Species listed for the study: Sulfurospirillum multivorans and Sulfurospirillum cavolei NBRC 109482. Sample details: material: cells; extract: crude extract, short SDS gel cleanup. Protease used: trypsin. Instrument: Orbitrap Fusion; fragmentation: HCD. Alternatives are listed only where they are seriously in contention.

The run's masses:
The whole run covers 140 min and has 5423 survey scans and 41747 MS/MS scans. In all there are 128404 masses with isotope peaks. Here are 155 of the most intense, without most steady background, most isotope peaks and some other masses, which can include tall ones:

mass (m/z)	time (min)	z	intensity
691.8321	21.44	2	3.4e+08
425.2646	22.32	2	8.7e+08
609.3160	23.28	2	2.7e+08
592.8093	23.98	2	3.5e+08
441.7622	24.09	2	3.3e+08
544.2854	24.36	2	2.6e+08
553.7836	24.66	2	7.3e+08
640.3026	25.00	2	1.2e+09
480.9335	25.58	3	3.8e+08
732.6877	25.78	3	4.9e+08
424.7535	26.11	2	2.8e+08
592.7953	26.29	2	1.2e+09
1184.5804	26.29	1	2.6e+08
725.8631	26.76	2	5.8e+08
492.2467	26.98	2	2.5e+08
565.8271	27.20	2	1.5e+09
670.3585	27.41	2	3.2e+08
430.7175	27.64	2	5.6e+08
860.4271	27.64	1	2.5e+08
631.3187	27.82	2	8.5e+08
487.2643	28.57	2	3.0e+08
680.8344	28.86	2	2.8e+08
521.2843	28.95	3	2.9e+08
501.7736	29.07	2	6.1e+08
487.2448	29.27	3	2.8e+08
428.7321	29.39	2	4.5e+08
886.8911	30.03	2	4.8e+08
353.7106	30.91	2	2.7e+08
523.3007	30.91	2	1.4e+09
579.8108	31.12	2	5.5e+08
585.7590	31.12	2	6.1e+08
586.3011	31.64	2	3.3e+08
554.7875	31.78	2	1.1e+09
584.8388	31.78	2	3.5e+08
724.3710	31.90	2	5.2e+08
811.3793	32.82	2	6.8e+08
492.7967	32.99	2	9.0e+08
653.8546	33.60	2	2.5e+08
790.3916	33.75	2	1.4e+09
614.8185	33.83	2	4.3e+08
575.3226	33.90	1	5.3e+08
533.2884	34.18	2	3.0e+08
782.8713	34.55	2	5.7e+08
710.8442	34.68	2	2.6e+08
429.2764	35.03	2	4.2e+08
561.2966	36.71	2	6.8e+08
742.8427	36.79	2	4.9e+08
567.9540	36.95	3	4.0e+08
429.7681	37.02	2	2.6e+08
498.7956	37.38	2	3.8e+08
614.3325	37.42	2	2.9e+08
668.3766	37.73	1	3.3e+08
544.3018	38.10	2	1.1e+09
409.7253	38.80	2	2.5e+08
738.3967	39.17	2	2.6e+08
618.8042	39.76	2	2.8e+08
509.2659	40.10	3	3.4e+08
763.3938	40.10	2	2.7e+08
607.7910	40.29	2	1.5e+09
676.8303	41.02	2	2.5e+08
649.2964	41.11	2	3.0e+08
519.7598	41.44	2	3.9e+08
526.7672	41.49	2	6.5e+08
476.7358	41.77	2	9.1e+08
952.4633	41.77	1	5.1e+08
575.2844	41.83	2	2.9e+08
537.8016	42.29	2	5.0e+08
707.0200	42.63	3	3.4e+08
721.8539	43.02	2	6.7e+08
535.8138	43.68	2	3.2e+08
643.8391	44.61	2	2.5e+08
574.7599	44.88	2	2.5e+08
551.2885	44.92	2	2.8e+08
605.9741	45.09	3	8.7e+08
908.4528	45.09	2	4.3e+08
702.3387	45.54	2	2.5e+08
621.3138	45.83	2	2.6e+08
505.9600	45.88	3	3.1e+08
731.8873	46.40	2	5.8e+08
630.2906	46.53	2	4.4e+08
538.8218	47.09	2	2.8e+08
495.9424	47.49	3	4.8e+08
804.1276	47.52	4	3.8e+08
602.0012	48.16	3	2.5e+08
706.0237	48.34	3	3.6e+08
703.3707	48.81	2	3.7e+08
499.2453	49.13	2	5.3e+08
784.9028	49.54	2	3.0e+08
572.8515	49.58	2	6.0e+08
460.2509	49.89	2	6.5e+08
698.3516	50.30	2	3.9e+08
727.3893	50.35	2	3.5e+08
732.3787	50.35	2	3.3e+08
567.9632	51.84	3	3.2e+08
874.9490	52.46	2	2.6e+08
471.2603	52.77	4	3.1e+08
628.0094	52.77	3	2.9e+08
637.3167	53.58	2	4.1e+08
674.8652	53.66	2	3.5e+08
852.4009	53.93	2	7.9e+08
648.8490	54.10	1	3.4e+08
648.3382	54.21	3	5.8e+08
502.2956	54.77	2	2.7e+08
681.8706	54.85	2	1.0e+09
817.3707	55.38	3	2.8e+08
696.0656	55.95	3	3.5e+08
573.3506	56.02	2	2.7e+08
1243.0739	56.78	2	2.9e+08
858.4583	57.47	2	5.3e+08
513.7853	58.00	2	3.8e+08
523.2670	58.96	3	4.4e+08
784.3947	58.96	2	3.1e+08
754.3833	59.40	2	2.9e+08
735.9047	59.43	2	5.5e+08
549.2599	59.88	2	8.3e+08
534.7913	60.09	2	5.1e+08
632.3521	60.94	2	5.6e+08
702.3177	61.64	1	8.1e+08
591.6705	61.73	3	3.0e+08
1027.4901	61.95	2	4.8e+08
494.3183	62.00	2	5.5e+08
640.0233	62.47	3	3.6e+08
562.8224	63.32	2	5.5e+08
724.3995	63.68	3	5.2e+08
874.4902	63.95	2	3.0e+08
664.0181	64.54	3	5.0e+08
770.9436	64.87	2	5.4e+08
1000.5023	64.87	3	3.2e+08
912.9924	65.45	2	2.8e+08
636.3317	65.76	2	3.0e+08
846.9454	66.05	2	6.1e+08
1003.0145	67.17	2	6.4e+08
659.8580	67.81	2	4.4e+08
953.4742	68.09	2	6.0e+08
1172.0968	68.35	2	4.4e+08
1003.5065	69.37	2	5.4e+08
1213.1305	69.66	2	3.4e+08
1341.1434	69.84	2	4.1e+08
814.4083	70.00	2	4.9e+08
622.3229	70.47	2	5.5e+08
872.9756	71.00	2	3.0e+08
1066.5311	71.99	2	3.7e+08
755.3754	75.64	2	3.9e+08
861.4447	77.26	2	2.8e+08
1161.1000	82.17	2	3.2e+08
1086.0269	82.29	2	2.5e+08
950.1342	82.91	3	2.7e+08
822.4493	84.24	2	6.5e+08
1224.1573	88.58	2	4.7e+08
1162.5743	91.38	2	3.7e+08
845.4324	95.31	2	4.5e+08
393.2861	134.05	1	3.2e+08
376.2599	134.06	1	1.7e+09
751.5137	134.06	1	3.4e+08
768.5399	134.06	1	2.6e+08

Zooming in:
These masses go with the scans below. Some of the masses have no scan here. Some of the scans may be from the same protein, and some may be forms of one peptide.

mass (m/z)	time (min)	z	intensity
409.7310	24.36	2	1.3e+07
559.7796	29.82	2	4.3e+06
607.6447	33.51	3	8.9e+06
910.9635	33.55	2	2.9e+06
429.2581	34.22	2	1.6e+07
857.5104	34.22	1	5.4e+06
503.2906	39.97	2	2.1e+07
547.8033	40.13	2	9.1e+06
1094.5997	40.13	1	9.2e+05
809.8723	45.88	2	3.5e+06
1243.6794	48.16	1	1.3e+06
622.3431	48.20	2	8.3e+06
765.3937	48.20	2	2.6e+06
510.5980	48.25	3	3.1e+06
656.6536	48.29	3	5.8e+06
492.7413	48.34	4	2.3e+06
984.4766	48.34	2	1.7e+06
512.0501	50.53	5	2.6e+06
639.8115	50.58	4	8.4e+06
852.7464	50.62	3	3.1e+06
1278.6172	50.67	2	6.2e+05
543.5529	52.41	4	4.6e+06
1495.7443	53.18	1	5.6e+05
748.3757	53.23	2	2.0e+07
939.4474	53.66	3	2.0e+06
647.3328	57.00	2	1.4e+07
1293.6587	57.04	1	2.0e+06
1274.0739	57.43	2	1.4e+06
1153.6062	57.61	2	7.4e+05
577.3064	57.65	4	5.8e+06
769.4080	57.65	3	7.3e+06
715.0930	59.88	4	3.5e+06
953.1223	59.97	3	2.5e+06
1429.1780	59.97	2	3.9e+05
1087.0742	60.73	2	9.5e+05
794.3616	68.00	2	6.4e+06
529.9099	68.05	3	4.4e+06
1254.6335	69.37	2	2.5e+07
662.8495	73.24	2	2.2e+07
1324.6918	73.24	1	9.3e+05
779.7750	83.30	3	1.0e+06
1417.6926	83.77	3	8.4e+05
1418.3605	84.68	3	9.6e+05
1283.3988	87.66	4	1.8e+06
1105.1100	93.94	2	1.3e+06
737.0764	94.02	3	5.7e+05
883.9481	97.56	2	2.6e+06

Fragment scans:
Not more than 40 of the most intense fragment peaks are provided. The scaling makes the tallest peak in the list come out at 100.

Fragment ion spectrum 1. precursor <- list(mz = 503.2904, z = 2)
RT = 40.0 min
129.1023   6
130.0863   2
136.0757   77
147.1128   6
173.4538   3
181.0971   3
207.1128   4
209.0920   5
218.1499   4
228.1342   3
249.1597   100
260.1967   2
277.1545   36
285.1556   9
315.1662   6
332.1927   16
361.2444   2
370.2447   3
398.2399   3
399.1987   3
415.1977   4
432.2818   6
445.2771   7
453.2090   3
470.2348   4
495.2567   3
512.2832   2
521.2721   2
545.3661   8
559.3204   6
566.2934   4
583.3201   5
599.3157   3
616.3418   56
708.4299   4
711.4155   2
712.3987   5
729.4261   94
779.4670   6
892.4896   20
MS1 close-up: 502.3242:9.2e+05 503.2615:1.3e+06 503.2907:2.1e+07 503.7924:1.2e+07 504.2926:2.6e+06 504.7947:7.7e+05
Proposed sequence: LYLGNLNAK
Certainty: 99%
Not ruled out: none in contention
From: GDP-mannose 4,6-dehydratase (gmd, A0AA86APX6)
Peak identities: y(1) 147.1128; y(2) 218.1499; y(3) 332.1927; y(4) 445.2771; y(5) 559.3204; y(6) 616.3418; y(7) 729.4261; y(8) 892.4896; b(2) 277.1545; y(1)-H2O 129.1023; y(1)-NH3 130.0863; y(3)-NH3 315.1662; y(6)-NH3 599.3157; y(7)-NH3 712.3987; a(2) 249.1597; internal NL 228.1342; internal LGN 285.1556; internal LGNL 398.2399; internal GNLN 399.1987; immonium Y 136.0757

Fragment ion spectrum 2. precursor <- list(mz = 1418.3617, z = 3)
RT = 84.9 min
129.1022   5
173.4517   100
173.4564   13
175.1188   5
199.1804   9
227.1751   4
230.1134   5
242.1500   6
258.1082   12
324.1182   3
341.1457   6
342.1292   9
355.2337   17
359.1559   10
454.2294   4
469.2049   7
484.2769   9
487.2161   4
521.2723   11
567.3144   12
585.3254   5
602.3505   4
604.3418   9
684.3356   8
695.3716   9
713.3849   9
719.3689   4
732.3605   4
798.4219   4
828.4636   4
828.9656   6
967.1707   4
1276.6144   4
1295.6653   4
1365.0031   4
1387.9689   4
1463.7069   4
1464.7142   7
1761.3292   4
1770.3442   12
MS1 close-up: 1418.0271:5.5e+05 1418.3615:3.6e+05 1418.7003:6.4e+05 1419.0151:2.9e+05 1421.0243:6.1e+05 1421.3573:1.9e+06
Proposed sequence: IIQETQPDEIYNLAAMSHVAVSFETPEYVANADGTGTLR as its M+2 isotope
Certainty: 65%
Not ruled out: IIQETQPDEIYN(+0.98)LAAMSHVAVSFETPEYVANADGTGTLR as its M+1 isotope, 25%
A deamidated peptide is hard to tell from a heavier isotope of the unmodified one.
From: GDP-mannose 4,6-dehydratase (gmd, A0AA86APX6)
Peak identities (top candidate): y(1) 175.1188; y(6) 604.3418; y(7) 719.3689; y(14) 1463.7069; y(14)++ 732.3605; y(24)++ 1276.6144; b(2) 227.1751; b(3) 355.2337; b(4) 484.2769; b(5) 585.3254; b(6) 713.3849; y(33)-NH3++ 1761.3292; b(5)-H2O 567.3144; b(6)-H2O 695.3716; a(2) 199.1804; internal PDE-H2O 324.1182; internal QPD 341.1457; internal PDE 342.1292; internal QET 359.1559; internal QETQ 487.2161; y(14) isotope 1464.7142

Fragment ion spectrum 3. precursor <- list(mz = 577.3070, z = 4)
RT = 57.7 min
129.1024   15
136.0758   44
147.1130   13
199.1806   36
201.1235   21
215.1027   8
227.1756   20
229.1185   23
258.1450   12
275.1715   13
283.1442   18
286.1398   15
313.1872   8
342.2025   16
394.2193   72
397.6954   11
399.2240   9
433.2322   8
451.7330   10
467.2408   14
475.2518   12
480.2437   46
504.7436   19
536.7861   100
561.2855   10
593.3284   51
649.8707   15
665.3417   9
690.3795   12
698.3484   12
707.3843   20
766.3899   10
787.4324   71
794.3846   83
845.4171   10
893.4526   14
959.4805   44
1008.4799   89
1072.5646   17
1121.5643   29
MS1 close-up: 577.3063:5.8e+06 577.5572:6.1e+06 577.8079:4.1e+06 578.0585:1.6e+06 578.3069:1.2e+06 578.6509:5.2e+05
Proposed sequence: YFRPTEVDLLLGDPSKAEQK
Certainty: 99%
Not ruled out: none in contention
From: GDP-mannose 4,6-dehydratase (gmd, A0AA86APX6)
Peak identities: y(1) 147.1130; y(2) 275.1715; y(4) 475.2518; y(6) 690.3795; y(7) 787.4324; y(7)++ 394.2193; y(8)++ 451.7330; y(9) 959.4805; y(9)++ 480.2437; y(10) 1072.5646; y(10)++ 536.7861; y(11)++ 593.3284; y(12)++ 649.8707; y(13)++ 707.3843; b(3) 467.2408; b(5) 665.3417; b(6) 794.3846; b(6)++ 397.6954; b(7) 893.4526; b(8) 1008.4799; b(8)++ 504.7436; b(9) 1121.5643; b(9)++ 561.2855; y(1)-H2O 129.1024; y(2)-NH3 258.1450; a(2) 283.1442; a(6) 766.3899; internal LL-CO 199.1806; internal EV-CO 201.1235; internal VD 215.1027; internal LL 227.1756; internal EV 229.1185; internal LGD 286.1398; internal PSK 313.1872; internal DLL 342.2025; internal LLGD 399.2240; immonium Y 136.0758

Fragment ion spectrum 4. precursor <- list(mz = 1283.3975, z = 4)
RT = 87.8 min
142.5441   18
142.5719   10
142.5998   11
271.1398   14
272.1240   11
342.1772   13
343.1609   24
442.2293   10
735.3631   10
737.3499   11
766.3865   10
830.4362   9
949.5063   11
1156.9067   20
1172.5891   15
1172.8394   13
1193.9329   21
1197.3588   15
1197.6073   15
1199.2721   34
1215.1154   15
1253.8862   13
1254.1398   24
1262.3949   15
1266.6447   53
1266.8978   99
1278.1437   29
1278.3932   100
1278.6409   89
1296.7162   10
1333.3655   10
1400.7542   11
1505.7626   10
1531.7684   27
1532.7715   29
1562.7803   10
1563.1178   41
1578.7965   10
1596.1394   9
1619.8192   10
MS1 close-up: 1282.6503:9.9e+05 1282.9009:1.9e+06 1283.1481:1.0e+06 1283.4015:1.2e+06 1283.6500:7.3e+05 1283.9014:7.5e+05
Proposed sequence: unknown

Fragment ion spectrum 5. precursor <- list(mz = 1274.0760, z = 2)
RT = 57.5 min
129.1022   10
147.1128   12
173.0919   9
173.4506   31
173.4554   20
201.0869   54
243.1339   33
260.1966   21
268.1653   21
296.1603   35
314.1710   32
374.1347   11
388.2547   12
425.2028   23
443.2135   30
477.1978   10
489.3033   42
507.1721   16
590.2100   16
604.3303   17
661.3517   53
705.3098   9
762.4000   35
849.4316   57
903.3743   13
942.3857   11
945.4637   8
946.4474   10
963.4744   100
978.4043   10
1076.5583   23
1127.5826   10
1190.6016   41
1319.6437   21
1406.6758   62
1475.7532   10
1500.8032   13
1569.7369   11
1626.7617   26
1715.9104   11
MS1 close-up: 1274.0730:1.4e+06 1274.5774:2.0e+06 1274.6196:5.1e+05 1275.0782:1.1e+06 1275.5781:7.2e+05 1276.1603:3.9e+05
Proposed sequence: EAIEFDDTGYSENINSTGDTQLK
Certainty: 99%
Not ruled out: none in contention
From: Fructose-1,6-bisphosphatase class 1 (fbp, A0AA86AME0)
Peak identities: y(1) 147.1128; y(2) 260.1966; y(3) 388.2547; y(4) 489.3033; y(5) 604.3303; y(6) 661.3517; y(7) 762.4000; y(8) 849.4316; y(9) 963.4744; y(10) 1076.5583; y(11) 1190.6016; y(12) 1319.6437; y(13) 1406.6758; y(14) 1569.7369; y(15) 1626.7617; b(2) 201.0869; b(3) 314.1710; b(4) 443.2135; b(6) 705.3098; b(9) 978.4043; y(1)-H2O 129.1022; y(9)-H2O 945.4637; y(9)-NH3 946.4474; b(3)-H2O 296.1603; b(4)-H2O 425.2028; b(8)-H2O 903.3743; a(2) 173.0919; internal IE 243.1339; internal EFDD 507.1721

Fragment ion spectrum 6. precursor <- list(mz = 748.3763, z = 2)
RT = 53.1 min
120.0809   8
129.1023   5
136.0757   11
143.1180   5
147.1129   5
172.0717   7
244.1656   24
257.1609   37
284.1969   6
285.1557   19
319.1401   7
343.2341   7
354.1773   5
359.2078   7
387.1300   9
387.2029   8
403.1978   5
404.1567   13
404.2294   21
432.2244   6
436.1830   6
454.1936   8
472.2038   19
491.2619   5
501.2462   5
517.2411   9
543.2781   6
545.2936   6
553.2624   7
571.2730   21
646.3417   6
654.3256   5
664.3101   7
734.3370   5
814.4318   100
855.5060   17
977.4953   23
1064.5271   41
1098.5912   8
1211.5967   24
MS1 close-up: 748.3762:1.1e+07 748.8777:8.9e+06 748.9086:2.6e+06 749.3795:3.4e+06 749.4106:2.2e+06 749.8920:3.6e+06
Proposed sequence: GGGLFSYPATSDVPK
Certainty: 99%
Not ruled out: none in contention
From: Fructose-1,6-bisphosphatase class 1 (fbp, A0AA86AME0)
Peak identities: y(1) 147.1129; y(2) 244.1656; y(3) 343.2341; y(5) 545.2936; y(6) 646.3417; y(8) 814.4318; y(9) 977.4953; y(10) 1064.5271; y(11) 1211.5967; b(3) 172.0717; b(4) 285.1557; b(5) 432.2244; y(1)-H2O 129.1023; y(12)-NH3++ 654.3256; b(6)-H2O 501.2462; b(7)-H2O 664.3101; a(4) 257.1609; a(5) 404.2294; internal PATSD 472.2038; internal PATSDV 571.2730; immonium F 120.0809; immonium Y 136.0757

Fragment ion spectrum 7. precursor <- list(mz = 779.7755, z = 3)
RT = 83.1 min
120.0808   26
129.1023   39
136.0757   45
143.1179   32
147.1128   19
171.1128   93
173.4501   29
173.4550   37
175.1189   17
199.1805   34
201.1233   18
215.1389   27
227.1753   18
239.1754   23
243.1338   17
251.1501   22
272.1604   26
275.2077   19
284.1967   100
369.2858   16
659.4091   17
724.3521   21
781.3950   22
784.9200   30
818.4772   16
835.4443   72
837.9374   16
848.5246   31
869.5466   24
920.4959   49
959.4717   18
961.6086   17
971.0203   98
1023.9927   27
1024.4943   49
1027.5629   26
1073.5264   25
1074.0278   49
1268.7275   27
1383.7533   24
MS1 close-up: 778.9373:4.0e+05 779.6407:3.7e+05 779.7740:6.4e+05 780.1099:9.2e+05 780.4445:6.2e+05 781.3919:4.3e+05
Proposed sequence: VALITGITGQDGSYLAEFLLKK
Certainty: 99%
Not ruled out: none in contention
From: GDP-mannose 4,6-dehydratase (gmd, A0AA86APX6)
Peak identities: y(1) 147.1128; y(2) 275.2077; y(7) 848.5246; y(8) 961.6086; y(11) 1268.7275; y(12) 1383.7533; y(14)++ 784.9200; y(15)++ 835.4443; y(17)++ 920.4959; y(18)++ 971.0203; y(19)++ 1027.5629; b(2) 171.1128; b(3) 284.1967; y(1)-H2O 129.1023; a(2) 143.1179; internal LI-CO 199.1805; internal IT 215.1389; internal LI 227.1753; internal ITG 272.1604; immonium F 120.0808; immonium Y 136.0757

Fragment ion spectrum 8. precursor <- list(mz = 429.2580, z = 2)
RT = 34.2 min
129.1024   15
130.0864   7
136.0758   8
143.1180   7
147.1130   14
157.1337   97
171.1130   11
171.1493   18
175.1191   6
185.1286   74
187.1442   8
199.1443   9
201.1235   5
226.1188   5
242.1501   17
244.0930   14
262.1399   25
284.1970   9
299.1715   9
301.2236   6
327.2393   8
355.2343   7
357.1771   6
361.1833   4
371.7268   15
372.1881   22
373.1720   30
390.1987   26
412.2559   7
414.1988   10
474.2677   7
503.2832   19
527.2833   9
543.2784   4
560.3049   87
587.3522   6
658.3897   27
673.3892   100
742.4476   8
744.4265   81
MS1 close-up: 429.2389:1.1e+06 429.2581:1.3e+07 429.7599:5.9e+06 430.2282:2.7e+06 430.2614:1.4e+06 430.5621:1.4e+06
Proposed sequence: IALGLQDK
Certainty: 99%
Not ruled out: none in contention
From: GDP-mannose 4,6-dehydratase (gmd, A0AA86APX6)
Peak identities: y(1) 147.1130; y(2) 262.1399; y(3) 390.1987; y(4) 503.2832; y(5) 560.3049; y(6) 673.3892; y(7) 744.4265; b(2) 185.1286; b(4) 355.2343; y(1)-H2O 129.1024; y(1)-NH3 130.0864; y(3)-H2O 372.1881; y(3)-NH3 373.1720; y(5)-NH3 543.2784; a(2) 157.1337; a(4) 327.2393; internal LG-CO 143.1180; internal LG 171.1130; internal LQ 242.1501; internal QD 244.0930; internal LGL 284.1970; internal GLQ 299.1715; internal LQD 357.1771; internal LGLQ 412.2559; internal GLQD 414.1988

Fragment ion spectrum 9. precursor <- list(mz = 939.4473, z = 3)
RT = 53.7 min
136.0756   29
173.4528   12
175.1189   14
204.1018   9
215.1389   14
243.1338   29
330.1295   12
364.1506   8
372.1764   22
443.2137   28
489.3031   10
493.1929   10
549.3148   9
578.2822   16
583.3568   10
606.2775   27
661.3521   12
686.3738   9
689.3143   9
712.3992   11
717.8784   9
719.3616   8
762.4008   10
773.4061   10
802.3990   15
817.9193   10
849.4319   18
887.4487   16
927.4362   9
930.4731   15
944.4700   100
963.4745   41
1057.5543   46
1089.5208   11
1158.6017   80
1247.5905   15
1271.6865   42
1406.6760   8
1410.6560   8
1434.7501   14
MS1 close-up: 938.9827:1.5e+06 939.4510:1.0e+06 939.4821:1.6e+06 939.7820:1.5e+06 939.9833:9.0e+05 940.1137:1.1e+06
Compared with scan 5, this peptide measures about 269.18 Da heavier. Shared peaks include that scan's y(4), y(6), y(7), y(8), y(9) and y(13). Shifted by that mass: scan 5's b(3) to 583.3568 (b(5) here), b(4) to 712.3992 (b(6) here), b(9) to 1247.5905 (b(11) here).
Proposed sequence: IREAIEFDDTGYSENINSTGDTQLK
Certainty: 90%
Not ruled out: none in contention
From: Fructose-1,6-bisphosphatase class 1 (fbp, A0AA86AME0)
Peak identities: y(4) 489.3031; y(6) 661.3521; y(7) 762.4008; y(8) 849.4319; y(9) 963.4745; y(13) 1406.6760; b(5) 583.3568; b(6) 712.3992; b(9) 1089.5208; b(11) 1247.5905; b(12) 1410.6560; b(16)++ 927.4362; immonium Y 136.0756
Probable second peptide in the scan: IEEAYLTIGNSHNFIR (2+, m/z 938.98): y(1) 175.1189; b(2) 243.1338; b(3) 372.1764; b(4) 443.2137; y(4) 549.3148; b(5) 606.2775; y(5) 686.3738; b(6) 719.3616; y(6) 773.4061; y(7) 887.4487; y(8) 944.4700; y(9) 1057.5543; y(10) 1158.6017; y(11) 1271.6865; y(12) 1434.7501

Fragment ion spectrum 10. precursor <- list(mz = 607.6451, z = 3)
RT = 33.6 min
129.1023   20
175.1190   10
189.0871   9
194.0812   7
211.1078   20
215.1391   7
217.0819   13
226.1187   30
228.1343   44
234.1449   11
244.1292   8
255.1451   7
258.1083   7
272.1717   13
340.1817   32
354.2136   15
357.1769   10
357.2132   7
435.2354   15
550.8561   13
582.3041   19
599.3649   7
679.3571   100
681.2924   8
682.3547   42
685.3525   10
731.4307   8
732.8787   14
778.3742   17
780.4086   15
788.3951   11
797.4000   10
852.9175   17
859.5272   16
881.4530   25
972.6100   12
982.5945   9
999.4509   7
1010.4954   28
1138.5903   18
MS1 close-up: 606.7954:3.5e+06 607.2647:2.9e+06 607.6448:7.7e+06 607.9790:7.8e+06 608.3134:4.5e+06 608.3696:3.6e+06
Proposed sequence: VQETPQKETTPFYPR
Certainty: 99%
Not ruled out: none in contention
From: GDP-mannose 4,6-dehydratase (gmd, A0AA86APX6)
Peak identities: y(1) 175.1190; y(2) 272.1717; y(3) 435.2354; y(4) 582.3041; y(5) 679.3571; y(5)++ 340.1817; y(6) 780.4086; y(7) 881.4530; y(8) 1010.4954; y(9) 1138.5903; y(11)++ 682.3547; y(12)++ 732.8787; y(13)++ 797.4000; b(2) 228.1343; b(3) 357.1769; y(2)-NH3 255.1451; y(13)-H2O++ 788.3951; y(14)-NH3++ 852.9175; b(2)-NH3 211.1078; internal PQ 226.1187; internal QE 258.1083; internal PQK 354.2136; internal PQKETT 685.3525

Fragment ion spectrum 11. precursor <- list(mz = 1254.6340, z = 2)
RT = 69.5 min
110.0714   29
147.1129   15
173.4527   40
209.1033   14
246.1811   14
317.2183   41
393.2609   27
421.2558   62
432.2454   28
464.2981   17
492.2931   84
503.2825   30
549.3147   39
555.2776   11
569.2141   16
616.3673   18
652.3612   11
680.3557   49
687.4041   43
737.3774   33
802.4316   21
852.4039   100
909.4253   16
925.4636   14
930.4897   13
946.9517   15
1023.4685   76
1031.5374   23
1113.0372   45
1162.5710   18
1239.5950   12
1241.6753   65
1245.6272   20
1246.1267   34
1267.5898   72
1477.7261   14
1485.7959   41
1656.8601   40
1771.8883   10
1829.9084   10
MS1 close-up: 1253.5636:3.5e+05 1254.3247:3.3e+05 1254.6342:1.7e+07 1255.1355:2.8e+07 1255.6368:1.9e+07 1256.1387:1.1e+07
Proposed sequence: none found

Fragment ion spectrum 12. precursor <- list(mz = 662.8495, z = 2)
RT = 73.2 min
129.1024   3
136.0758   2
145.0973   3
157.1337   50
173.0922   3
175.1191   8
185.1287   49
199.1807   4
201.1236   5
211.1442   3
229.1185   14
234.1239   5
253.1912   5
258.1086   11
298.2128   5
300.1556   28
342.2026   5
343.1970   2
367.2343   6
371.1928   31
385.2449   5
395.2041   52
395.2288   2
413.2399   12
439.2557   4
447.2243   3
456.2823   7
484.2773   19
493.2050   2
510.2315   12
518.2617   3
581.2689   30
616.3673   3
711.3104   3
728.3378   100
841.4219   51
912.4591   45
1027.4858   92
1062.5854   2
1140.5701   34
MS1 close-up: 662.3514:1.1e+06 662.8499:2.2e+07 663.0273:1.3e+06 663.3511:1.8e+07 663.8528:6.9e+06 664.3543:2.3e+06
Proposed sequence: ALIDAIFADGYR
Certainty: 99%
Not ruled out: none in contention
From: Fructose-1,6-bisphosphatase class 1 (fbp, A0AA86AME0)
Peak identities: y(1) 175.1191; y(3) 395.2041; y(4) 510.2315; y(5) 581.2689; y(6) 728.3378; y(7) 841.4219; y(8) 912.4591; y(9) 1027.4858; y(10) 1140.5701; b(2) 185.1287; b(3) 298.2128; b(4) 413.2399; b(5) 484.2773; y(4)-NH3 493.2050; y(6)-NH3 711.3104; b(4)-H2O 395.2288; a(2) 157.1337; a(4) 385.2449; a(5) 456.2823; internal ID-CO 201.1236; internal ID 229.1185; internal IDA 300.1556; internal LID 342.2026; internal DAIF 447.2243; immonium Y 136.0758

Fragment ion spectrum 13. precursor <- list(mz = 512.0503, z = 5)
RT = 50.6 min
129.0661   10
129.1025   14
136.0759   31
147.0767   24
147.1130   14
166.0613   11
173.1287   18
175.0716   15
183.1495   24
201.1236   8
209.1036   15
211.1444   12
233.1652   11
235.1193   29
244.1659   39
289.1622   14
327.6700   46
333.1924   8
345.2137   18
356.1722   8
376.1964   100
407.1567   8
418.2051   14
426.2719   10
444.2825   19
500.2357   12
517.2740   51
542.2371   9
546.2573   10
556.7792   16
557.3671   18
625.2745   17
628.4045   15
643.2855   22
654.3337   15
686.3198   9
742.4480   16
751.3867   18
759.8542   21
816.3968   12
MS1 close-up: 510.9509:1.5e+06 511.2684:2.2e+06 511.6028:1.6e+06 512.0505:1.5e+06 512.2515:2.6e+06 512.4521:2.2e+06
Proposed sequence: SSLFNTDRIDHLYQDPHVENR
Certainty: 90%
Not ruled out: none in contention
From: GDP-mannose 4,6-dehydratase (gmd, A0AA86APX6)
Peak identities: y(2) 289.1622; y(3) 418.2051; y(4) 517.2740; y(5) 654.3337; y(5)++ 327.6700; y(6) 751.3867; y(6)++ 376.1964; b(2) 175.0716; a(2) 147.0767; internal SL-CO 173.1287; internal SL 201.1236; internal PH 235.1193; internal YQD 407.1567; immonium Y 136.0759
Probable second peptide in the scan: AHFGETFNALVTPK (3+, m/z 511.27): y(1) 147.1130; b(2) 209.1036; y(2) 244.1659; y(3) 345.2137; b(3) 356.1722; y(4) 444.2825; b(5) 542.2371; y(5) 557.3671; y(6) 628.4045; b(6) 643.2855; y(7) 742.4480

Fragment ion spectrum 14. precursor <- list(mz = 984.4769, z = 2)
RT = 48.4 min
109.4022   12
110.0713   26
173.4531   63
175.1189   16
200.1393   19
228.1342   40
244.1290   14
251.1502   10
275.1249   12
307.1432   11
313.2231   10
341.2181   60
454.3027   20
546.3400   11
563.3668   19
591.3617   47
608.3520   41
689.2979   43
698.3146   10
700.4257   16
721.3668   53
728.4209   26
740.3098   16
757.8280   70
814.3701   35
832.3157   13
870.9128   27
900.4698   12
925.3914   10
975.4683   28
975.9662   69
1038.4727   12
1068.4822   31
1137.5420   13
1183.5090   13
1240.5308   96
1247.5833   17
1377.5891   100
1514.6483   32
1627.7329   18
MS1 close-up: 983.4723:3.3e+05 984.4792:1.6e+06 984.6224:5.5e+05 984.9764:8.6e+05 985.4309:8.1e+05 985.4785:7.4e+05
Proposed sequence: NLILHHGDMTDSMNLTR
Certainty: 99%
Not ruled out: none in contention
From: GDP-mannose 4,6-dehydratase (gmd, A0AA86APX6)
Peak identities: y(1) 175.1189; y(6) 721.3668; y(9) 1068.4822; y(10) 1183.5090; y(11) 1240.5308; y(12) 1377.5891; y(12)++ 689.2979; y(13) 1514.6483; y(13)++ 757.8280; y(14) 1627.7329; y(14)++ 814.3701; y(15)++ 870.9128; b(2) 228.1342; b(3) 341.2181; b(4) 454.3027; b(5) 591.3617; b(6) 728.4209; b(8) 900.4698; b(11) 1247.5833; a(2) 200.1393; a(3) 313.2231; a(5) 563.3668; a(6) 700.4257; prec-H2O++ 975.4683; prec-NH3++ 975.9662; internal LH 251.1502; internal HH 275.1249; immonium H 110.0713

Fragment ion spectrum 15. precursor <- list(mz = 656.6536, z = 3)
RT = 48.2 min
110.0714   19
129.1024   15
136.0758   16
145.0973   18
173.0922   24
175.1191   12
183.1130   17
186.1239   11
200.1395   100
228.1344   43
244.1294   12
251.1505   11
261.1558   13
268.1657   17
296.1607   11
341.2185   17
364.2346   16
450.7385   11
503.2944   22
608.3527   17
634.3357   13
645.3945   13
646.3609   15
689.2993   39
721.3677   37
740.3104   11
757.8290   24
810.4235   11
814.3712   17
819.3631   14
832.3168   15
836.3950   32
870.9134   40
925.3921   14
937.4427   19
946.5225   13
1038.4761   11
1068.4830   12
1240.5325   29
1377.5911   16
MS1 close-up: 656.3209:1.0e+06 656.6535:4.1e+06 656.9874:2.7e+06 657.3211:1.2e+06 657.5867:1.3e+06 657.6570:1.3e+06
Same neutral mass as scan 14, at another charge and at about the same time. Recurring here: that scan's y(6), y(9), y(11), y(12), y(12)++, y(13)++, y(14)++ and y(15)++.
Proposed sequence: NLILHHGDMTDSMNLTR
Certainty: 99%
Not ruled out: none in contention
From: GDP-mannose 4,6-dehydratase (gmd, A0AA86APX6)
Peak identities: y(1) 175.1191; y(4) 503.2944; y(5) 634.3357; y(6) 721.3677; y(7) 836.3950; y(8) 937.4427; y(9) 1068.4830; y(11) 1240.5325; y(12) 1377.5911; y(12)++ 689.2993; y(13)++ 757.8290; y(14)++ 814.3712; y(15)++ 870.9134; b(2) 228.1344; b(3) 341.2185; b(8)++ 450.7385; y(3)-H2O++ 186.1239; y(7)-NH3 819.3631; a(2) 200.1395; internal LH 251.1505; internal ILH 364.2346; immonium H 110.0714

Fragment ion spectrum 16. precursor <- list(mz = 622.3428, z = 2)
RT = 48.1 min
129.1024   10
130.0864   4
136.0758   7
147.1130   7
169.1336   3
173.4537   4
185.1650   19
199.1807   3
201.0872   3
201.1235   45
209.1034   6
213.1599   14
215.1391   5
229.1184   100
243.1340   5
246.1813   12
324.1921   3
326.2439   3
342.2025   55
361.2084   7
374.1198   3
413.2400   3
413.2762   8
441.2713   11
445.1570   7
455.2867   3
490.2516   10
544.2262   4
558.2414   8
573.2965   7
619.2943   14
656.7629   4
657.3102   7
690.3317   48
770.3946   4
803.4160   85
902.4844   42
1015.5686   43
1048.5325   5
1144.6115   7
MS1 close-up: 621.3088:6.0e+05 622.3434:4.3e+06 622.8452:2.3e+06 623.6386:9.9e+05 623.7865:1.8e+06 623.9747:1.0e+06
Proposed sequence: VELVIAEEDVK
Certainty: 99%
Not ruled out: none in contention
From: Fructose-1,6-bisphosphatase class 1 (fbp, A0AA86AME0)
Peak identities: y(1) 147.1130; y(2) 246.1813; y(3) 361.2084; y(4) 490.2516; y(5) 619.2943; y(6) 690.3317; y(7) 803.4160; y(8) 902.4844; y(9) 1015.5686; y(10) 1144.6115; b(2) 229.1184; b(3) 342.2025; b(4) 441.2713; y(1)-H2O 129.1024; y(1)-NH3 130.0864; b(3)-H2O 324.1921; a(2) 201.1235; a(4) 413.2762; internal LV-CO 185.1650; internal AE 201.0872; internal LV 213.1599; internal EL-CO 215.1391; internal EL 243.1340; internal LVI 326.2439; internal EED 374.1198; internal VIAE 413.2400; internal AEED 445.1570; internal ELVI 455.2867

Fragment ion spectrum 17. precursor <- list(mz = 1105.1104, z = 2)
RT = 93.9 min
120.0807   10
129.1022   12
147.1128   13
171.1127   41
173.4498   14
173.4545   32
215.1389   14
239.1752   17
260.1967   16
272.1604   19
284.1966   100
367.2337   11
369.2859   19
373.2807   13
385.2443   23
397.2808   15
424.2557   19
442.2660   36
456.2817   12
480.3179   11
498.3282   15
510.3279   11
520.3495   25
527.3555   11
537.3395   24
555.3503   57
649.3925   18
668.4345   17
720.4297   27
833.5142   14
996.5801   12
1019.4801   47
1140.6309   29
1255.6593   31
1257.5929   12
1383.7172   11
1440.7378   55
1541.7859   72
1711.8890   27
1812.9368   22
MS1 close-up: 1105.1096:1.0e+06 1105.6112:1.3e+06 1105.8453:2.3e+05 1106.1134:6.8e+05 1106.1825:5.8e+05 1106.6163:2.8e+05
Compared with scan 7, this peptide measures about 128.10 Da lighter. Recurring here: scan 7's b(2), b(3) and y(1). Shifted by that mass: that scan's y(7) to 720.4297 (y(6) here), y(8) to 833.5142 (y(7) here), y(11) to 1140.6309 (y(10) here), y(12) to 1255.6593 (y(11) here).
Proposed sequence: VALITGITGQDGSYLAEFLLK
Certainty: 99%
Not ruled out: none in contention
From: GDP-mannose 4,6-dehydratase (gmd, A0AA86APX6)
Peak identities: y(1) 147.1128; y(2) 260.1967; y(3) 373.2807; y(4) 520.3495; y(5) 649.3925; y(6) 720.4297; y(7) 833.5142; y(8) 996.5801; y(10) 1140.6309; y(11) 1255.6593; y(12) 1383.7172; y(13) 1440.7378; y(14) 1541.7859; y(16) 1711.8890; y(17) 1812.9368; b(2) 171.1127; b(3) 284.1966; b(4) 397.2808; b(5) 498.3282; b(6) 555.3503; b(7) 668.4345; y(1)-H2O 129.1022; b(5)-H2O 480.3179; b(6)-H2O 537.3395; a(4) 369.2859; a(6) 527.3555; internal IT 215.1389; internal ITG 272.1604; internal LITG 385.2443; immonium F 120.0807

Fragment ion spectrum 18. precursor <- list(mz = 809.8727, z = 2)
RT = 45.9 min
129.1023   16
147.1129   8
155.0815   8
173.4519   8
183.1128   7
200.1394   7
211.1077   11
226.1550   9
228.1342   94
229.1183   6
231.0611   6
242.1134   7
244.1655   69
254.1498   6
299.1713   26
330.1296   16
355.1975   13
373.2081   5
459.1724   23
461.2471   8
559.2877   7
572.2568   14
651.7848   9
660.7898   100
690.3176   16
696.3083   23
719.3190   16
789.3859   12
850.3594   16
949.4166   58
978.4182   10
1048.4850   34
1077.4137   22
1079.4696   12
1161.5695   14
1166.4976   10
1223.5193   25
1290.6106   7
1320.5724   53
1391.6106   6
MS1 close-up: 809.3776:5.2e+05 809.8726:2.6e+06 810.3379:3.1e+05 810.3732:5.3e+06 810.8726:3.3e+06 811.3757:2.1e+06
Proposed sequence: LNAPGSTQMC(+57.02)WEPK
Certainty: 99%
Not ruled out: none in contention
From: Fructose-1,6-bisphosphatase class 1 (fbp, A0AA86AME0)
Peak identities: y(1) 147.1129; y(2) 244.1655; y(3) 373.2081; y(4) 559.2877; y(5) 719.3190; y(6) 850.3594; y(7) 978.4182; y(8) 1079.4696; y(9) 1166.4976; y(10) 1223.5193; y(11) 1320.5724; y(11)++ 660.7898; y(12) 1391.6106; y(12)++ 696.3083; b(2) 228.1342; b(3) 299.1713; y(1)-H2O 129.1023; y(2)-H2O 226.1550; y(3)-H2O 355.1975; y(11)-H2O++ 651.7848; b(2)-NH3 211.1077; a(2) 200.1394; internal PG 155.0815; internal PGS 242.1134

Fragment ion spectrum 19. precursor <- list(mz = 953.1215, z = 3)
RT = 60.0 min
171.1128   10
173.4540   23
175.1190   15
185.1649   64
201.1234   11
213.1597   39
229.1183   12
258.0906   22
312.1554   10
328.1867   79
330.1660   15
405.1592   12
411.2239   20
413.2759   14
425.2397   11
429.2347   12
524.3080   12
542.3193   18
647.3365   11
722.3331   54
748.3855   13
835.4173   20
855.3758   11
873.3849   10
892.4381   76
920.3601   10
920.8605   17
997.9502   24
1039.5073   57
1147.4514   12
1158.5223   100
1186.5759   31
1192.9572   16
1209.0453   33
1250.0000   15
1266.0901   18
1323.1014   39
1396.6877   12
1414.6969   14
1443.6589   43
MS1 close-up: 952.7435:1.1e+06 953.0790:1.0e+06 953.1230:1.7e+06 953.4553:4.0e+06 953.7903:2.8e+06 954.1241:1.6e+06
Proposed sequence: VLDLTPSHPHDTTPC(+57.02)FFGSTTEIER
Certainty: 99%
Not ruled out: none in contention
From: Fructose-1,6-bisphosphatase class 1 (fbp, A0AA86AME0)
Peak identities: y(1) 175.1190; y(5) 647.3365; y(6) 748.3855; y(7) 835.4173; y(8) 892.4381; y(9) 1039.5073; y(10) 1186.5759; y(12) 1443.6589; y(12)++ 722.3331; y(17)++ 997.9502; y(20)++ 1158.5223; y(21)++ 1209.0453; y(23)++ 1323.1014; b(2) 213.1597; b(3) 328.1867; b(5) 542.3193; b(13) 1414.6969; b(5)-H2O 524.3080; b(13)-H2O 1396.6877; a(2) 185.1649; internal LD-CO 201.1234; internal LD 229.1183; internal PC(+57.02) 258.0906; internal DLT-H2O 312.1554; internal DLT 330.1660; internal PC(+57.02)F 405.1592

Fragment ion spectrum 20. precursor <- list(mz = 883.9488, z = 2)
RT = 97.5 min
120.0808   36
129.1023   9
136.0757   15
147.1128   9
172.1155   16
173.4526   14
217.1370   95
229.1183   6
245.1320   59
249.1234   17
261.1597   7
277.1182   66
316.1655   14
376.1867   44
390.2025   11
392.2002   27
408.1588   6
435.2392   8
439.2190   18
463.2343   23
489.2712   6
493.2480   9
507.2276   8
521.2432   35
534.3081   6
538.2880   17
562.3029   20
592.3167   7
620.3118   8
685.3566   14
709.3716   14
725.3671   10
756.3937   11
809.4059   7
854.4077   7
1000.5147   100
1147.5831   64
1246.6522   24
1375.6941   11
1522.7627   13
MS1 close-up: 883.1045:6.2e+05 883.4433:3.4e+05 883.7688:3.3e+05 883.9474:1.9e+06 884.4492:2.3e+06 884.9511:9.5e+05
Proposed sequence: MIFEVFPFAFVYEK
Certainty: 99%
Not ruled out: none in contention
From: Fructose-1,6-bisphosphatase class 1 (fbp, A0AA86AME0)
Peak identities: y(1) 147.1128; y(3) 439.2190; y(4) 538.2880; y(5) 685.3566; y(6) 756.3937; y(8) 1000.5147; y(9) 1147.5831; y(10) 1246.6522; y(11) 1375.6941; y(12) 1522.7627; b(2) 245.1320; b(3) 392.2002; b(4) 521.2432; b(5) 620.3118; y(1)-H2O 129.1023; a(2) 217.1370; a(4) 493.2480; a(5) 592.3167; internal EV 229.1183; internal FE-CO 249.1234; internal IF 261.1597; internal FE 277.1182; internal PFA 316.1655; internal FEV 376.1867; internal IFE 390.2025; internal FPFA 463.2343; internal IFEV 489.2712; internal PFAFV 562.3029; internal PFAFVY 725.3671; immonium F 120.0808; immonium Y 136.0757

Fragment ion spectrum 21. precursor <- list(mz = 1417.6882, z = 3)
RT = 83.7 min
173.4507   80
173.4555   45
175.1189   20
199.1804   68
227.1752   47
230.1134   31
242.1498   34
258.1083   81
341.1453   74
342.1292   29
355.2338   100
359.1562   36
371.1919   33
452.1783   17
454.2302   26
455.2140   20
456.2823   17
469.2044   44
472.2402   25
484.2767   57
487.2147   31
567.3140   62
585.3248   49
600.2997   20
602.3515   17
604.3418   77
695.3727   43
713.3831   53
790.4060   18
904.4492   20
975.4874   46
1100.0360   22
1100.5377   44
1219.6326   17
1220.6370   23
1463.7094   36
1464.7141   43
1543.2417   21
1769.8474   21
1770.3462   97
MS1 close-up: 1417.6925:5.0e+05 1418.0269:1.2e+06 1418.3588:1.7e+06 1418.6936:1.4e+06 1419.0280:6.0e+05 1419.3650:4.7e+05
Proposed sequence: IIQETQPDEIYNLAAMSHVAVSFETPEYVANADGTGTLR
Certainty: 90%
Not ruled out: none in contention
From: GDP-mannose 4,6-dehydratase (gmd, A0AA86APX6)
Peak identities: y(1) 175.1189; y(6) 604.3418; y(8) 790.4060; y(9) 904.4492; y(10) 975.4874; y(14) 1463.7094; y(33)++ 1769.8474; b(2) 227.1752; b(3) 355.2338; b(4) 484.2767; b(5) 585.3248; b(6) 713.3831; b(5)-H2O 567.3140; b(6)-H2O 695.3727; a(2) 199.1804; a(4) 456.2823; internal TQ 230.1134; internal IQ 242.1498; internal QE 258.1083; internal QPD 341.1453; internal PDE 342.1292; internal QET 359.1562; internal IQE 371.1919; internal PDEI 455.2140; internal IQET 472.2402; internal QETQ 487.2147; y(14) isotope 1464.7141

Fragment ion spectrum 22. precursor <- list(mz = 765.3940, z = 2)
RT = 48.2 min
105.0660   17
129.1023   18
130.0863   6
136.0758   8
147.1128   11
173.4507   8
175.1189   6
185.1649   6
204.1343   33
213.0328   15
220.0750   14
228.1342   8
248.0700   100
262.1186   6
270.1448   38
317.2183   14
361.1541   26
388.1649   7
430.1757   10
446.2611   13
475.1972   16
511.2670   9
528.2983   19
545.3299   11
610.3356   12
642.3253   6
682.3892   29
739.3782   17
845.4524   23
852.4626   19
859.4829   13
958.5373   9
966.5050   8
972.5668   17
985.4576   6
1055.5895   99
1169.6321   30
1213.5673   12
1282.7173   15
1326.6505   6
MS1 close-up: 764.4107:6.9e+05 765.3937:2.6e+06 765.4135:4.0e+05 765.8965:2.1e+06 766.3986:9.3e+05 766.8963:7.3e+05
Proposed sequence: SC(+57.02)LNPLYHVEIGK
Certainty: 99%
Not ruled out: none in contention
From: GDP-mannose 4,6-dehydratase (gmd, A0AA86APX6)
Peak identities: y(1) 147.1128; y(2) 204.1343; y(3) 317.2183; y(4) 446.2611; y(5) 545.3299; y(6) 682.3892; y(7) 845.4524; y(8) 958.5373; y(9) 1055.5895; y(9)++ 528.2983; y(10) 1169.6321; y(11) 1282.7173; b(2) 248.0700; b(3) 361.1541; b(4) 475.1972; b(8) 985.4576; b(10) 1213.5673; b(11) 1326.6505; y(1)-H2O 129.1023; y(1)-NH3 130.0863; a(2) 220.0750; internal LN 228.1342; internal C(+57.02)LN 388.1649; internal PLYH 511.2670; internal PLYHV 610.3356; internal PLYHVE 739.3782; immonium Y 136.0758

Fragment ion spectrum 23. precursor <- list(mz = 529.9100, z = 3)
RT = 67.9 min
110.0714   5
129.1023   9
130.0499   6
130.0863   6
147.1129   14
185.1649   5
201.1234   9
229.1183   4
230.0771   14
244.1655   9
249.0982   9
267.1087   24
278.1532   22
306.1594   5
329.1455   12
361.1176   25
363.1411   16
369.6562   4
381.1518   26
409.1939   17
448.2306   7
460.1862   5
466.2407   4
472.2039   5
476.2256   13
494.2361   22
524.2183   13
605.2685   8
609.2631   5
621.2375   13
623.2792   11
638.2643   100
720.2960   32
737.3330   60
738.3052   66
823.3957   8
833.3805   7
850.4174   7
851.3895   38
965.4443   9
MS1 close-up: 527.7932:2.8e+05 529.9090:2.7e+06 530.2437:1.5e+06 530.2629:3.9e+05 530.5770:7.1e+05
Proposed sequence: EHNLEDLVNDMMK
Certainty: 99%
Not ruled out: none in contention
From: GDP-mannose 4,6-dehydratase (gmd, A0AA86APX6)
Peak identities: y(1) 147.1129; y(2) 278.1532; y(3) 409.1939; y(4) 524.2183; y(5) 638.2643; y(6) 737.3330; y(7) 850.4174; y(8) 965.4443; b(2) 267.1087; b(3) 381.1518; b(4) 494.2361; b(5) 623.2792; b(6) 738.3052; b(6)++ 369.6562; b(7) 851.3895; y(1)-H2O 129.1023; y(1)-NH3 130.0863; y(5)-NH3 621.2375; b(2)-H2O 249.0982; b(3)-H2O 363.1411; b(4)-H2O 476.2256; b(5)-H2O 605.2685; b(6)-H2O 720.2960; b(7)-H2O 833.3805; a(4) 466.2407; a(7) 823.3957; internal DL-CO 201.1234; internal DL 229.1183; internal ND 230.0771; internal VND 329.1455; internal NDM 361.1176; internal VNDM 460.1862; internal NLED 472.2039; immonium H 110.0714

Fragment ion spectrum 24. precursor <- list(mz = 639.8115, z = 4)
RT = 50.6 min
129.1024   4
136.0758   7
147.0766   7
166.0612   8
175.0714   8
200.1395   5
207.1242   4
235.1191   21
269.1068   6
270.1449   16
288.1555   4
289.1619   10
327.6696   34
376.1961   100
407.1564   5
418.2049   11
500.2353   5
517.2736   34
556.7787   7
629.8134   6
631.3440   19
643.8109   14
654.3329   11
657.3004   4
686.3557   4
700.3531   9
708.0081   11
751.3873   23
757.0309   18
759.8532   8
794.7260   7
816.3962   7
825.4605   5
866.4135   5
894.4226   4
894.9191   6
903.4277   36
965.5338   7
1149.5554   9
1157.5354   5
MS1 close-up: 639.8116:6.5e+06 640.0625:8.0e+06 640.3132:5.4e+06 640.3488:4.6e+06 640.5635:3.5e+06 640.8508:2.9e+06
The same neutral mass as scan 13, at another charge and at about the same time. Recurring here: scan 13's b(2), y(2), y(3), y(4), y(5), y(5)++, y(6) and y(6)++.
Proposed sequence: SSLFNTDRIDHLYQDPHVENR
Certainty: 99%
Not ruled out: none in contention
From: GDP-mannose 4,6-dehydratase (gmd, A0AA86APX6)
Peak identities: y(2) 289.1619; y(3) 418.2049; y(4) 517.2736; y(5) 654.3329; y(5)++ 327.6696; y(6) 751.3873; y(6)++ 376.1961; y(7) 866.4135; y(9) 1157.5354; y(17)+++ 708.0081; y(18)+++ 757.0309; y(19)+++ 794.7260; b(2) 175.0714; b(3) 288.1555; b(10) 1149.5554; b(11)++ 643.8109; b(12)++ 700.3531; b(15)++ 903.4277; b(3)-H2O 270.1449; b(15)-H2O++ 894.4226; b(15)-NH3++ 894.9191; a(2) 147.0766; internal PH-CO 207.1242; internal PH 235.1191; internal YQD 407.1564; immonium Y 136.0758

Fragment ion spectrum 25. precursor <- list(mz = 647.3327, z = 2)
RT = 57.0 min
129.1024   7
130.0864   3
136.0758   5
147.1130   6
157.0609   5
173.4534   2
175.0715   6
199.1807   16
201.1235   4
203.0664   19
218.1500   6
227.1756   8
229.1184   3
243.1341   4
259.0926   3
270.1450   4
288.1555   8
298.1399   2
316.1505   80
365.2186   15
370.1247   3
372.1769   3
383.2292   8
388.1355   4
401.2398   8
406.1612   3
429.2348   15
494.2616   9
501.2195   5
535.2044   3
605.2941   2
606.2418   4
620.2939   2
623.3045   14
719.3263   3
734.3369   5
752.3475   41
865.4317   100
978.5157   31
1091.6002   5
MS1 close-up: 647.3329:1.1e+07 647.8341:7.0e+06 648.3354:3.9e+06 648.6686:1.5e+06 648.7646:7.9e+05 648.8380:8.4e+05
Proposed sequence: SDLIIEEEFAK
Certainty: 99%
Not ruled out: none in contention
From: Fructose-1,6-bisphosphatase class 1 (fbp, A0AA86AME0)
Peak identities: y(1) 147.1130; y(2) 218.1500; y(3) 365.2186; y(4) 494.2616; y(5) 623.3045; y(6) 752.3475; y(7) 865.4317; y(8) 978.5157; y(9) 1091.6002; b(2) 203.0664; b(3) 316.1505; b(4) 429.2348; y(1)-H2O 129.1024; y(1)-NH3 130.0864; y(2)-NH3 201.1235; y(5)-H2O 605.2941; y(6)-H2O 734.3369; b(3)-H2O 298.1399; a(2) 175.0715; a(3) 288.1555; a(4) 401.2398; internal LI-CO 199.1807; internal LI 227.1756; internal DL 229.1184; internal IE 243.1341; internal EE 259.0926; internal EEE-H2O 370.1247; internal IEE 372.1769; internal EEE 388.1355; internal EEF 406.1612; internal IEEE 501.2195; internal EEEF 535.2044

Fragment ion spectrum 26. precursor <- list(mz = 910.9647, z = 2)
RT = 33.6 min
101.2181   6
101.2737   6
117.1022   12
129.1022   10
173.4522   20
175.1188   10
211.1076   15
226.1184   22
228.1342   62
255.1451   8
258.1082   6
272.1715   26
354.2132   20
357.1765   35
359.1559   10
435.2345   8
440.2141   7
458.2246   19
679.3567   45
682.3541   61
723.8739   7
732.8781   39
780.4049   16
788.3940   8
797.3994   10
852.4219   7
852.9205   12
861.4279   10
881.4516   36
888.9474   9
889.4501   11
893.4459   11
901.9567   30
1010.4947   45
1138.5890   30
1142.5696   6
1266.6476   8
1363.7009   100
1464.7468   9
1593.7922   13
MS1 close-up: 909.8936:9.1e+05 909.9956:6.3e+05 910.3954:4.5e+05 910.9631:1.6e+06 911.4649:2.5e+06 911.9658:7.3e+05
Same neutral mass as scan 10, at another charge and at about the same time. Shared peaks include that scan's y(5), y(6), y(7), y(8), y(9), y(11)++, y(12)++ and y(13)++.
Proposed sequence: VQETPQKETTPFYPR
Certainty: 99%
Not ruled out: none in contention
From: GDP-mannose 4,6-dehydratase (gmd, A0AA86APX6)
Peak identities: y(1) 175.1188; y(2) 272.1715; y(3) 435.2345; y(5) 679.3567; y(6) 780.4049; y(7) 881.4516; y(8) 1010.4947; y(9) 1138.5890; y(10) 1266.6476; y(11) 1363.7009; y(11)++ 682.3541; y(12) 1464.7468; y(12)++ 732.8781; y(13) 1593.7922; y(13)++ 797.3994; y(14)++ 861.4279; b(2) 228.1342; b(3) 357.1765; b(4) 458.2246; b(10) 1142.5696; y(2)-NH3 255.1451; y(12)-H2O++ 723.8739; y(13)-H2O++ 788.3940; y(14)-H2O++ 852.4219; y(14)-NH3++ 852.9205; b(2)-NH3 211.1076; b(4)-H2O 440.2141; prec-H2O++ 901.9567; internal PQ 226.1184; internal QE 258.1082; internal PQK 354.2132; internal QET 359.1559

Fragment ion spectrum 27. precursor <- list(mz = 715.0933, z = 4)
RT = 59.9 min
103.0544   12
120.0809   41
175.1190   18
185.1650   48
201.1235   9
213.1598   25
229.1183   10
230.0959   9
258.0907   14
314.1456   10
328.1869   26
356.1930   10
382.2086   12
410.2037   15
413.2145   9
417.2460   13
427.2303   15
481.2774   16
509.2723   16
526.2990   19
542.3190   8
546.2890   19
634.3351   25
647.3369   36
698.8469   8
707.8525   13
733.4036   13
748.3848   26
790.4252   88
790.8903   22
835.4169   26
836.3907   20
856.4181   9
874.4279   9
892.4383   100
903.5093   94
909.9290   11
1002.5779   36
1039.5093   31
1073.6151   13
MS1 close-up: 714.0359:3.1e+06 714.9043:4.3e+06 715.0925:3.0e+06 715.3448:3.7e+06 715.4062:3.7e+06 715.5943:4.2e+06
The same neutral mass as scan 19, in a different charge state and at about the same time. Recurring here: that scan's b(3), b(5), y(1), y(5), y(6), y(7), y(8) and y(9).
Proposed sequence: VLDLTPSHPHDTTPC(+57.02)FFGSTTEIER
Certainty: 99%
Not ruled out: none in contention
From: Fructose-1,6-bisphosphatase class 1 (fbp, A0AA86AME0)
Peak identities: y(1) 175.1190; y(3) 417.2460; y(4) 546.2890; y(5) 647.3369; y(6) 748.3848; y(7) 835.4169; y(8) 892.4383; y(9) 1039.5093; b(2) 213.1598; b(3) 328.1869; b(5) 542.3190; b(13)++ 707.8525; b(15)++ 836.3907; b(16)++ 909.9290; y(8)-H2O 874.4279; b(13)-H2O++ 698.8469; a(2) 185.1650; internal LD-CO 201.1235; internal LD 229.1183; internal PC(+57.02)-CO 230.0959; internal PC(+57.02) 258.0907; immonium F 120.0809
Probable second peptide in the scan: LGANAVLGVSMAVAR (2+, m/z 714.90): b(4) 356.1930; b(5) 427.2303; b(6) 526.2990; y(6) 634.3351; y(7) 733.4036; y(8) 790.4252; y(9) 903.5093; y(10) 1002.5779; y(11) 1073.6151

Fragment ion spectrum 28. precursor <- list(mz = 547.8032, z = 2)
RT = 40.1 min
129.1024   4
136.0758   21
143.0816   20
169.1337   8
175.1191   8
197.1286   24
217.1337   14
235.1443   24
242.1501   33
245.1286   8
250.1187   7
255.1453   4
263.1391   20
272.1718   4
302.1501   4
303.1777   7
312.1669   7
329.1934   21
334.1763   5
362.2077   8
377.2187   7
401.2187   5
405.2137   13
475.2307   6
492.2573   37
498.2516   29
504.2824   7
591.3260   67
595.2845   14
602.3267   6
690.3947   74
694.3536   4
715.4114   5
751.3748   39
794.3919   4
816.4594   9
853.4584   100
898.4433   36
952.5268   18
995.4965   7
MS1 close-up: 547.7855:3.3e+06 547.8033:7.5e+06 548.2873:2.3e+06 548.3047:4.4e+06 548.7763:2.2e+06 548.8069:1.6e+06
Proposed sequence: AAVYVVYGPR
Certainty: 99%
Not ruled out: none in contention
From: Fructose-1,6-bisphosphatase class 1 (fbp, A0AA86AME0)
Peak identities: y(1) 175.1191; y(2) 272.1718; y(3) 329.1934; y(4) 492.2573; y(5) 591.3260; y(6) 690.3947; y(7) 853.4584; y(8) 952.5268; b(2) 143.0816; b(3) 242.1501; b(4) 405.2137; b(5) 504.2824; y(2)-NH3 255.1453; y(3)-NH3 312.1669; y(4)-NH3 475.2307; a(4) 377.2187; internal VY-CO 235.1443; internal VY 263.1391; internal AVY 334.1763; internal VYV 362.2077; immonium Y 136.0758

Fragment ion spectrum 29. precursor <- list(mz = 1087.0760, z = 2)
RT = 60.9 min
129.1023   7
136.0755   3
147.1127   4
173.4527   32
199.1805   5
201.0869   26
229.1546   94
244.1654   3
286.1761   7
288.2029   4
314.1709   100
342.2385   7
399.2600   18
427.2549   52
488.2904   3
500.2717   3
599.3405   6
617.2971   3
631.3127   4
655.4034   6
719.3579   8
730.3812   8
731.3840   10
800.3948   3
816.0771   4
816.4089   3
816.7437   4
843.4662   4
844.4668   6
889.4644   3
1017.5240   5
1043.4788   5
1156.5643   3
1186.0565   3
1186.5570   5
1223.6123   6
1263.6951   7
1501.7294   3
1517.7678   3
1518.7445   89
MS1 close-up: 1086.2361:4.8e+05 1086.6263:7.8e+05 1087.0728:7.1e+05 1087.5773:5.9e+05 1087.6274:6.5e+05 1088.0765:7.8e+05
Proposed sequence: no peptide assigned

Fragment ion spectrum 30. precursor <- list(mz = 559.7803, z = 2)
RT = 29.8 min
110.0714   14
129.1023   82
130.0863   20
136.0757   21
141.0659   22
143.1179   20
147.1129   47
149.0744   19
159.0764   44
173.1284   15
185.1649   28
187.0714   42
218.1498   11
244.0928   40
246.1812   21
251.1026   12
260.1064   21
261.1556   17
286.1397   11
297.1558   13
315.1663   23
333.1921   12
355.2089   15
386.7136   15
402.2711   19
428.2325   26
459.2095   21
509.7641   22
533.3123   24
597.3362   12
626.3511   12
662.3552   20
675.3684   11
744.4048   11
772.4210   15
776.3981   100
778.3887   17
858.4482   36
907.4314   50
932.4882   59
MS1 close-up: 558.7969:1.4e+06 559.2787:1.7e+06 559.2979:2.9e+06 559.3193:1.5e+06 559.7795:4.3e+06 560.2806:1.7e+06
Proposed sequence: GEGVNEMGVVK
Certainty: 99%
Not ruled out: none in contention
From: GDP-mannose 4,6-dehydratase (gmd, A0AA86APX6)
Peak identities: y(1) 147.1129; y(2) 246.1812; y(4) 402.2711; y(5) 533.3123; y(6) 662.3552; y(7) 776.3981; y(9) 932.4882; b(2) 187.0714; b(3) 244.0928; y(1)-H2O 129.1023; y(1)-NH3 130.0863; a(2) 159.0764; internal EGV 286.1397

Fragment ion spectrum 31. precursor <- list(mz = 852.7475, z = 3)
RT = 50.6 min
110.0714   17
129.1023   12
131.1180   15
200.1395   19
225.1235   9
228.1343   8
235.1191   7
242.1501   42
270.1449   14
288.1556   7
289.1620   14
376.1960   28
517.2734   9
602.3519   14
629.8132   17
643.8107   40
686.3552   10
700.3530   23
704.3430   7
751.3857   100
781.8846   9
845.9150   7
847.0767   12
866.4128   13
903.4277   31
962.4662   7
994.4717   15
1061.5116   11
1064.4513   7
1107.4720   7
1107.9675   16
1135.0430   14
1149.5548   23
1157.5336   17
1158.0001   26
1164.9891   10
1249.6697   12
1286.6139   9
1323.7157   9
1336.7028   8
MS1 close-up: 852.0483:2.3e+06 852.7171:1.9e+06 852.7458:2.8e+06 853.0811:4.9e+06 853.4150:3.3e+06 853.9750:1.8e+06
Same neutral mass as scan 24, in a different charge state and at about the same time. The peaks in common include that scan's b(12)++, b(15)++, y(2), y(4), y(6), y(6)++, y(7) and y(9).
Proposed sequence: SSLFNTDRIDHLYQDPHVENR
Certainty: 99%
Not ruled out: none in contention
From: GDP-mannose 4,6-dehydratase (gmd, A0AA86APX6)
Peak identities: y(2) 289.1620; y(4) 517.2734; y(6) 751.3857; y(6)++ 376.1960; y(7) 866.4128; y(8) 994.4717; y(9) 1157.5336; y(11)++ 704.3430; y(17)++ 1061.5116; y(18)++ 1135.0430; b(3) 288.1556; b(10) 1149.5548; b(11) 1286.6139; b(11)++ 643.8107; b(12)++ 700.3530; b(13)++ 781.8846; b(14)++ 845.9150; b(15)++ 903.4277; b(3)-H2O 270.1449; prec-NH3+++ 847.0767; internal PH 235.1191; immonium H 110.0714

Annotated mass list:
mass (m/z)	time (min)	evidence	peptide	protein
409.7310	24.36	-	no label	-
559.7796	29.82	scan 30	GEGVNEMGVVK	gmd
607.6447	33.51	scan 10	VQETPQKETTPFYPR	gmd
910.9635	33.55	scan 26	VQETPQKETTPFYPR	gmd
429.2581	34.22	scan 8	IALGLQDK	gmd
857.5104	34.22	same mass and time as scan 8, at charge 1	IALGLQDK	gmd
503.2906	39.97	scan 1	LYLGNLNAK	gmd
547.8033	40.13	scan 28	AAVYVVYGPR	fbp
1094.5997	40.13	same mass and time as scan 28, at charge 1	AAVYVVYGPR	fbp
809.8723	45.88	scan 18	LNAPGSTQMC(+57.02)WEPK	fbp
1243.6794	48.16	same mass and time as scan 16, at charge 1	VELVIAEEDVK	fbp
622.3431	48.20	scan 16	VELVIAEEDVK	fbp
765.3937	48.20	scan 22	SC(+57.02)LNPLYHVEIGK	gmd
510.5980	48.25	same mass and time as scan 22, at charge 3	SC(+57.02)LNPLYHVEIGK	gmd
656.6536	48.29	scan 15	NLILHHGDMTDSMNLTR	gmd
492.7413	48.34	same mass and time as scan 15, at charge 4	NLILHHGDMTDSMNLTR	gmd
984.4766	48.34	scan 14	NLILHHGDMTDSMNLTR	gmd
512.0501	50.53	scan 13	SSLFNTDRIDHLYQDPHVENR	gmd
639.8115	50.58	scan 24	SSLFNTDRIDHLYQDPHVENR	gmd
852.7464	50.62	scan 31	SSLFNTDRIDHLYQDPHVENR	gmd
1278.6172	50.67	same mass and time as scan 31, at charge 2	SSLFNTDRIDHLYQDPHVENR	gmd
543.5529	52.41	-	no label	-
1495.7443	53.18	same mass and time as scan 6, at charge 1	GGGLFSYPATSDVPK	fbp
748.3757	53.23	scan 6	GGGLFSYPATSDVPK	fbp
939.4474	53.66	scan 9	IREAIEFDDTGYSENINSTGDTQLK	fbp
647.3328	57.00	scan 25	SDLIIEEEFAK	fbp
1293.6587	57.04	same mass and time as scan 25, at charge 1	SDLIIEEEFAK	fbp
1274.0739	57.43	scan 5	EAIEFDDTGYSENINSTGDTQLK	fbp
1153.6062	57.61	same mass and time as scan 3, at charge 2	YFRPTEVDLLLGDPSKAEQK	gmd
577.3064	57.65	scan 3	YFRPTEVDLLLGDPSKAEQK	gmd
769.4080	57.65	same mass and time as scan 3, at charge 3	YFRPTEVDLLLGDPSKAEQK	gmd
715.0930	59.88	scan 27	VLDLTPSHPHDTTPC(+57.02)FFGSTTEIER	fbp
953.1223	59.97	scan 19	VLDLTPSHPHDTTPC(+57.02)FFGSTTEIER	fbp
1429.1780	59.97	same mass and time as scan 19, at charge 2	VLDLTPSHPHDTTPC(+57.02)FFGSTTEIER	fbp
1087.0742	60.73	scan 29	no label	-
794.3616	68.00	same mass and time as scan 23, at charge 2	EHNLEDLVNDMMK	gmd
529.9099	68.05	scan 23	EHNLEDLVNDMMK	gmd
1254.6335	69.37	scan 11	no label	-
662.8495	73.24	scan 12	ALIDAIFADGYR	fbp
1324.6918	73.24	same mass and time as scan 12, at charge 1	ALIDAIFADGYR	fbp
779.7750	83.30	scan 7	VALITGITGQDGSYLAEFLLKK	gmd
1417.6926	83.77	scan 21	IIQETQPDEIYNLAAMSHVAVSFETPEYVANADGTGTLR	gmd
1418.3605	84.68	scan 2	IIQETQPDEIYNLAAMSHVAVSFETPEYVANADGTGTLR as its M+2 isotope (uncertain)	gmd
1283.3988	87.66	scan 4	no label	-
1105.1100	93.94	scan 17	VALITGITGQDGSYLAEFLLK	gmd
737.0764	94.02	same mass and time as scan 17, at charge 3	VALITGITGQDGSYLAEFLLK	gmd
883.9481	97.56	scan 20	MIFEVFPFAFVYEK	fbp

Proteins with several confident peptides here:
- Scans 1, 2, 3, 7, 8, 10, 13, 14, 15, 17, 21, 22, 23, 24, 26, 30 and 31: 12 peptides of GDP-mannose 4,6-dehydratase (gmd, A0AA86APX6). These scans cover residues 5-26, 37-113, 141-155, 209-225, 279-302, 311-330 and 336-348 of its 372 residues.
- Scans 5, 6, 9, 12, 16, 18, 19, 20, 25, 27 and 28: 10 peptides of Fructose-1,6-bisphosphatase class 1 (fbp, A0AA86AME0). These scans cover residues 15-39, 44-54, 115-135, 159-172, 175-186, 204-218, 223-236 and 248-272 of its 278 residues.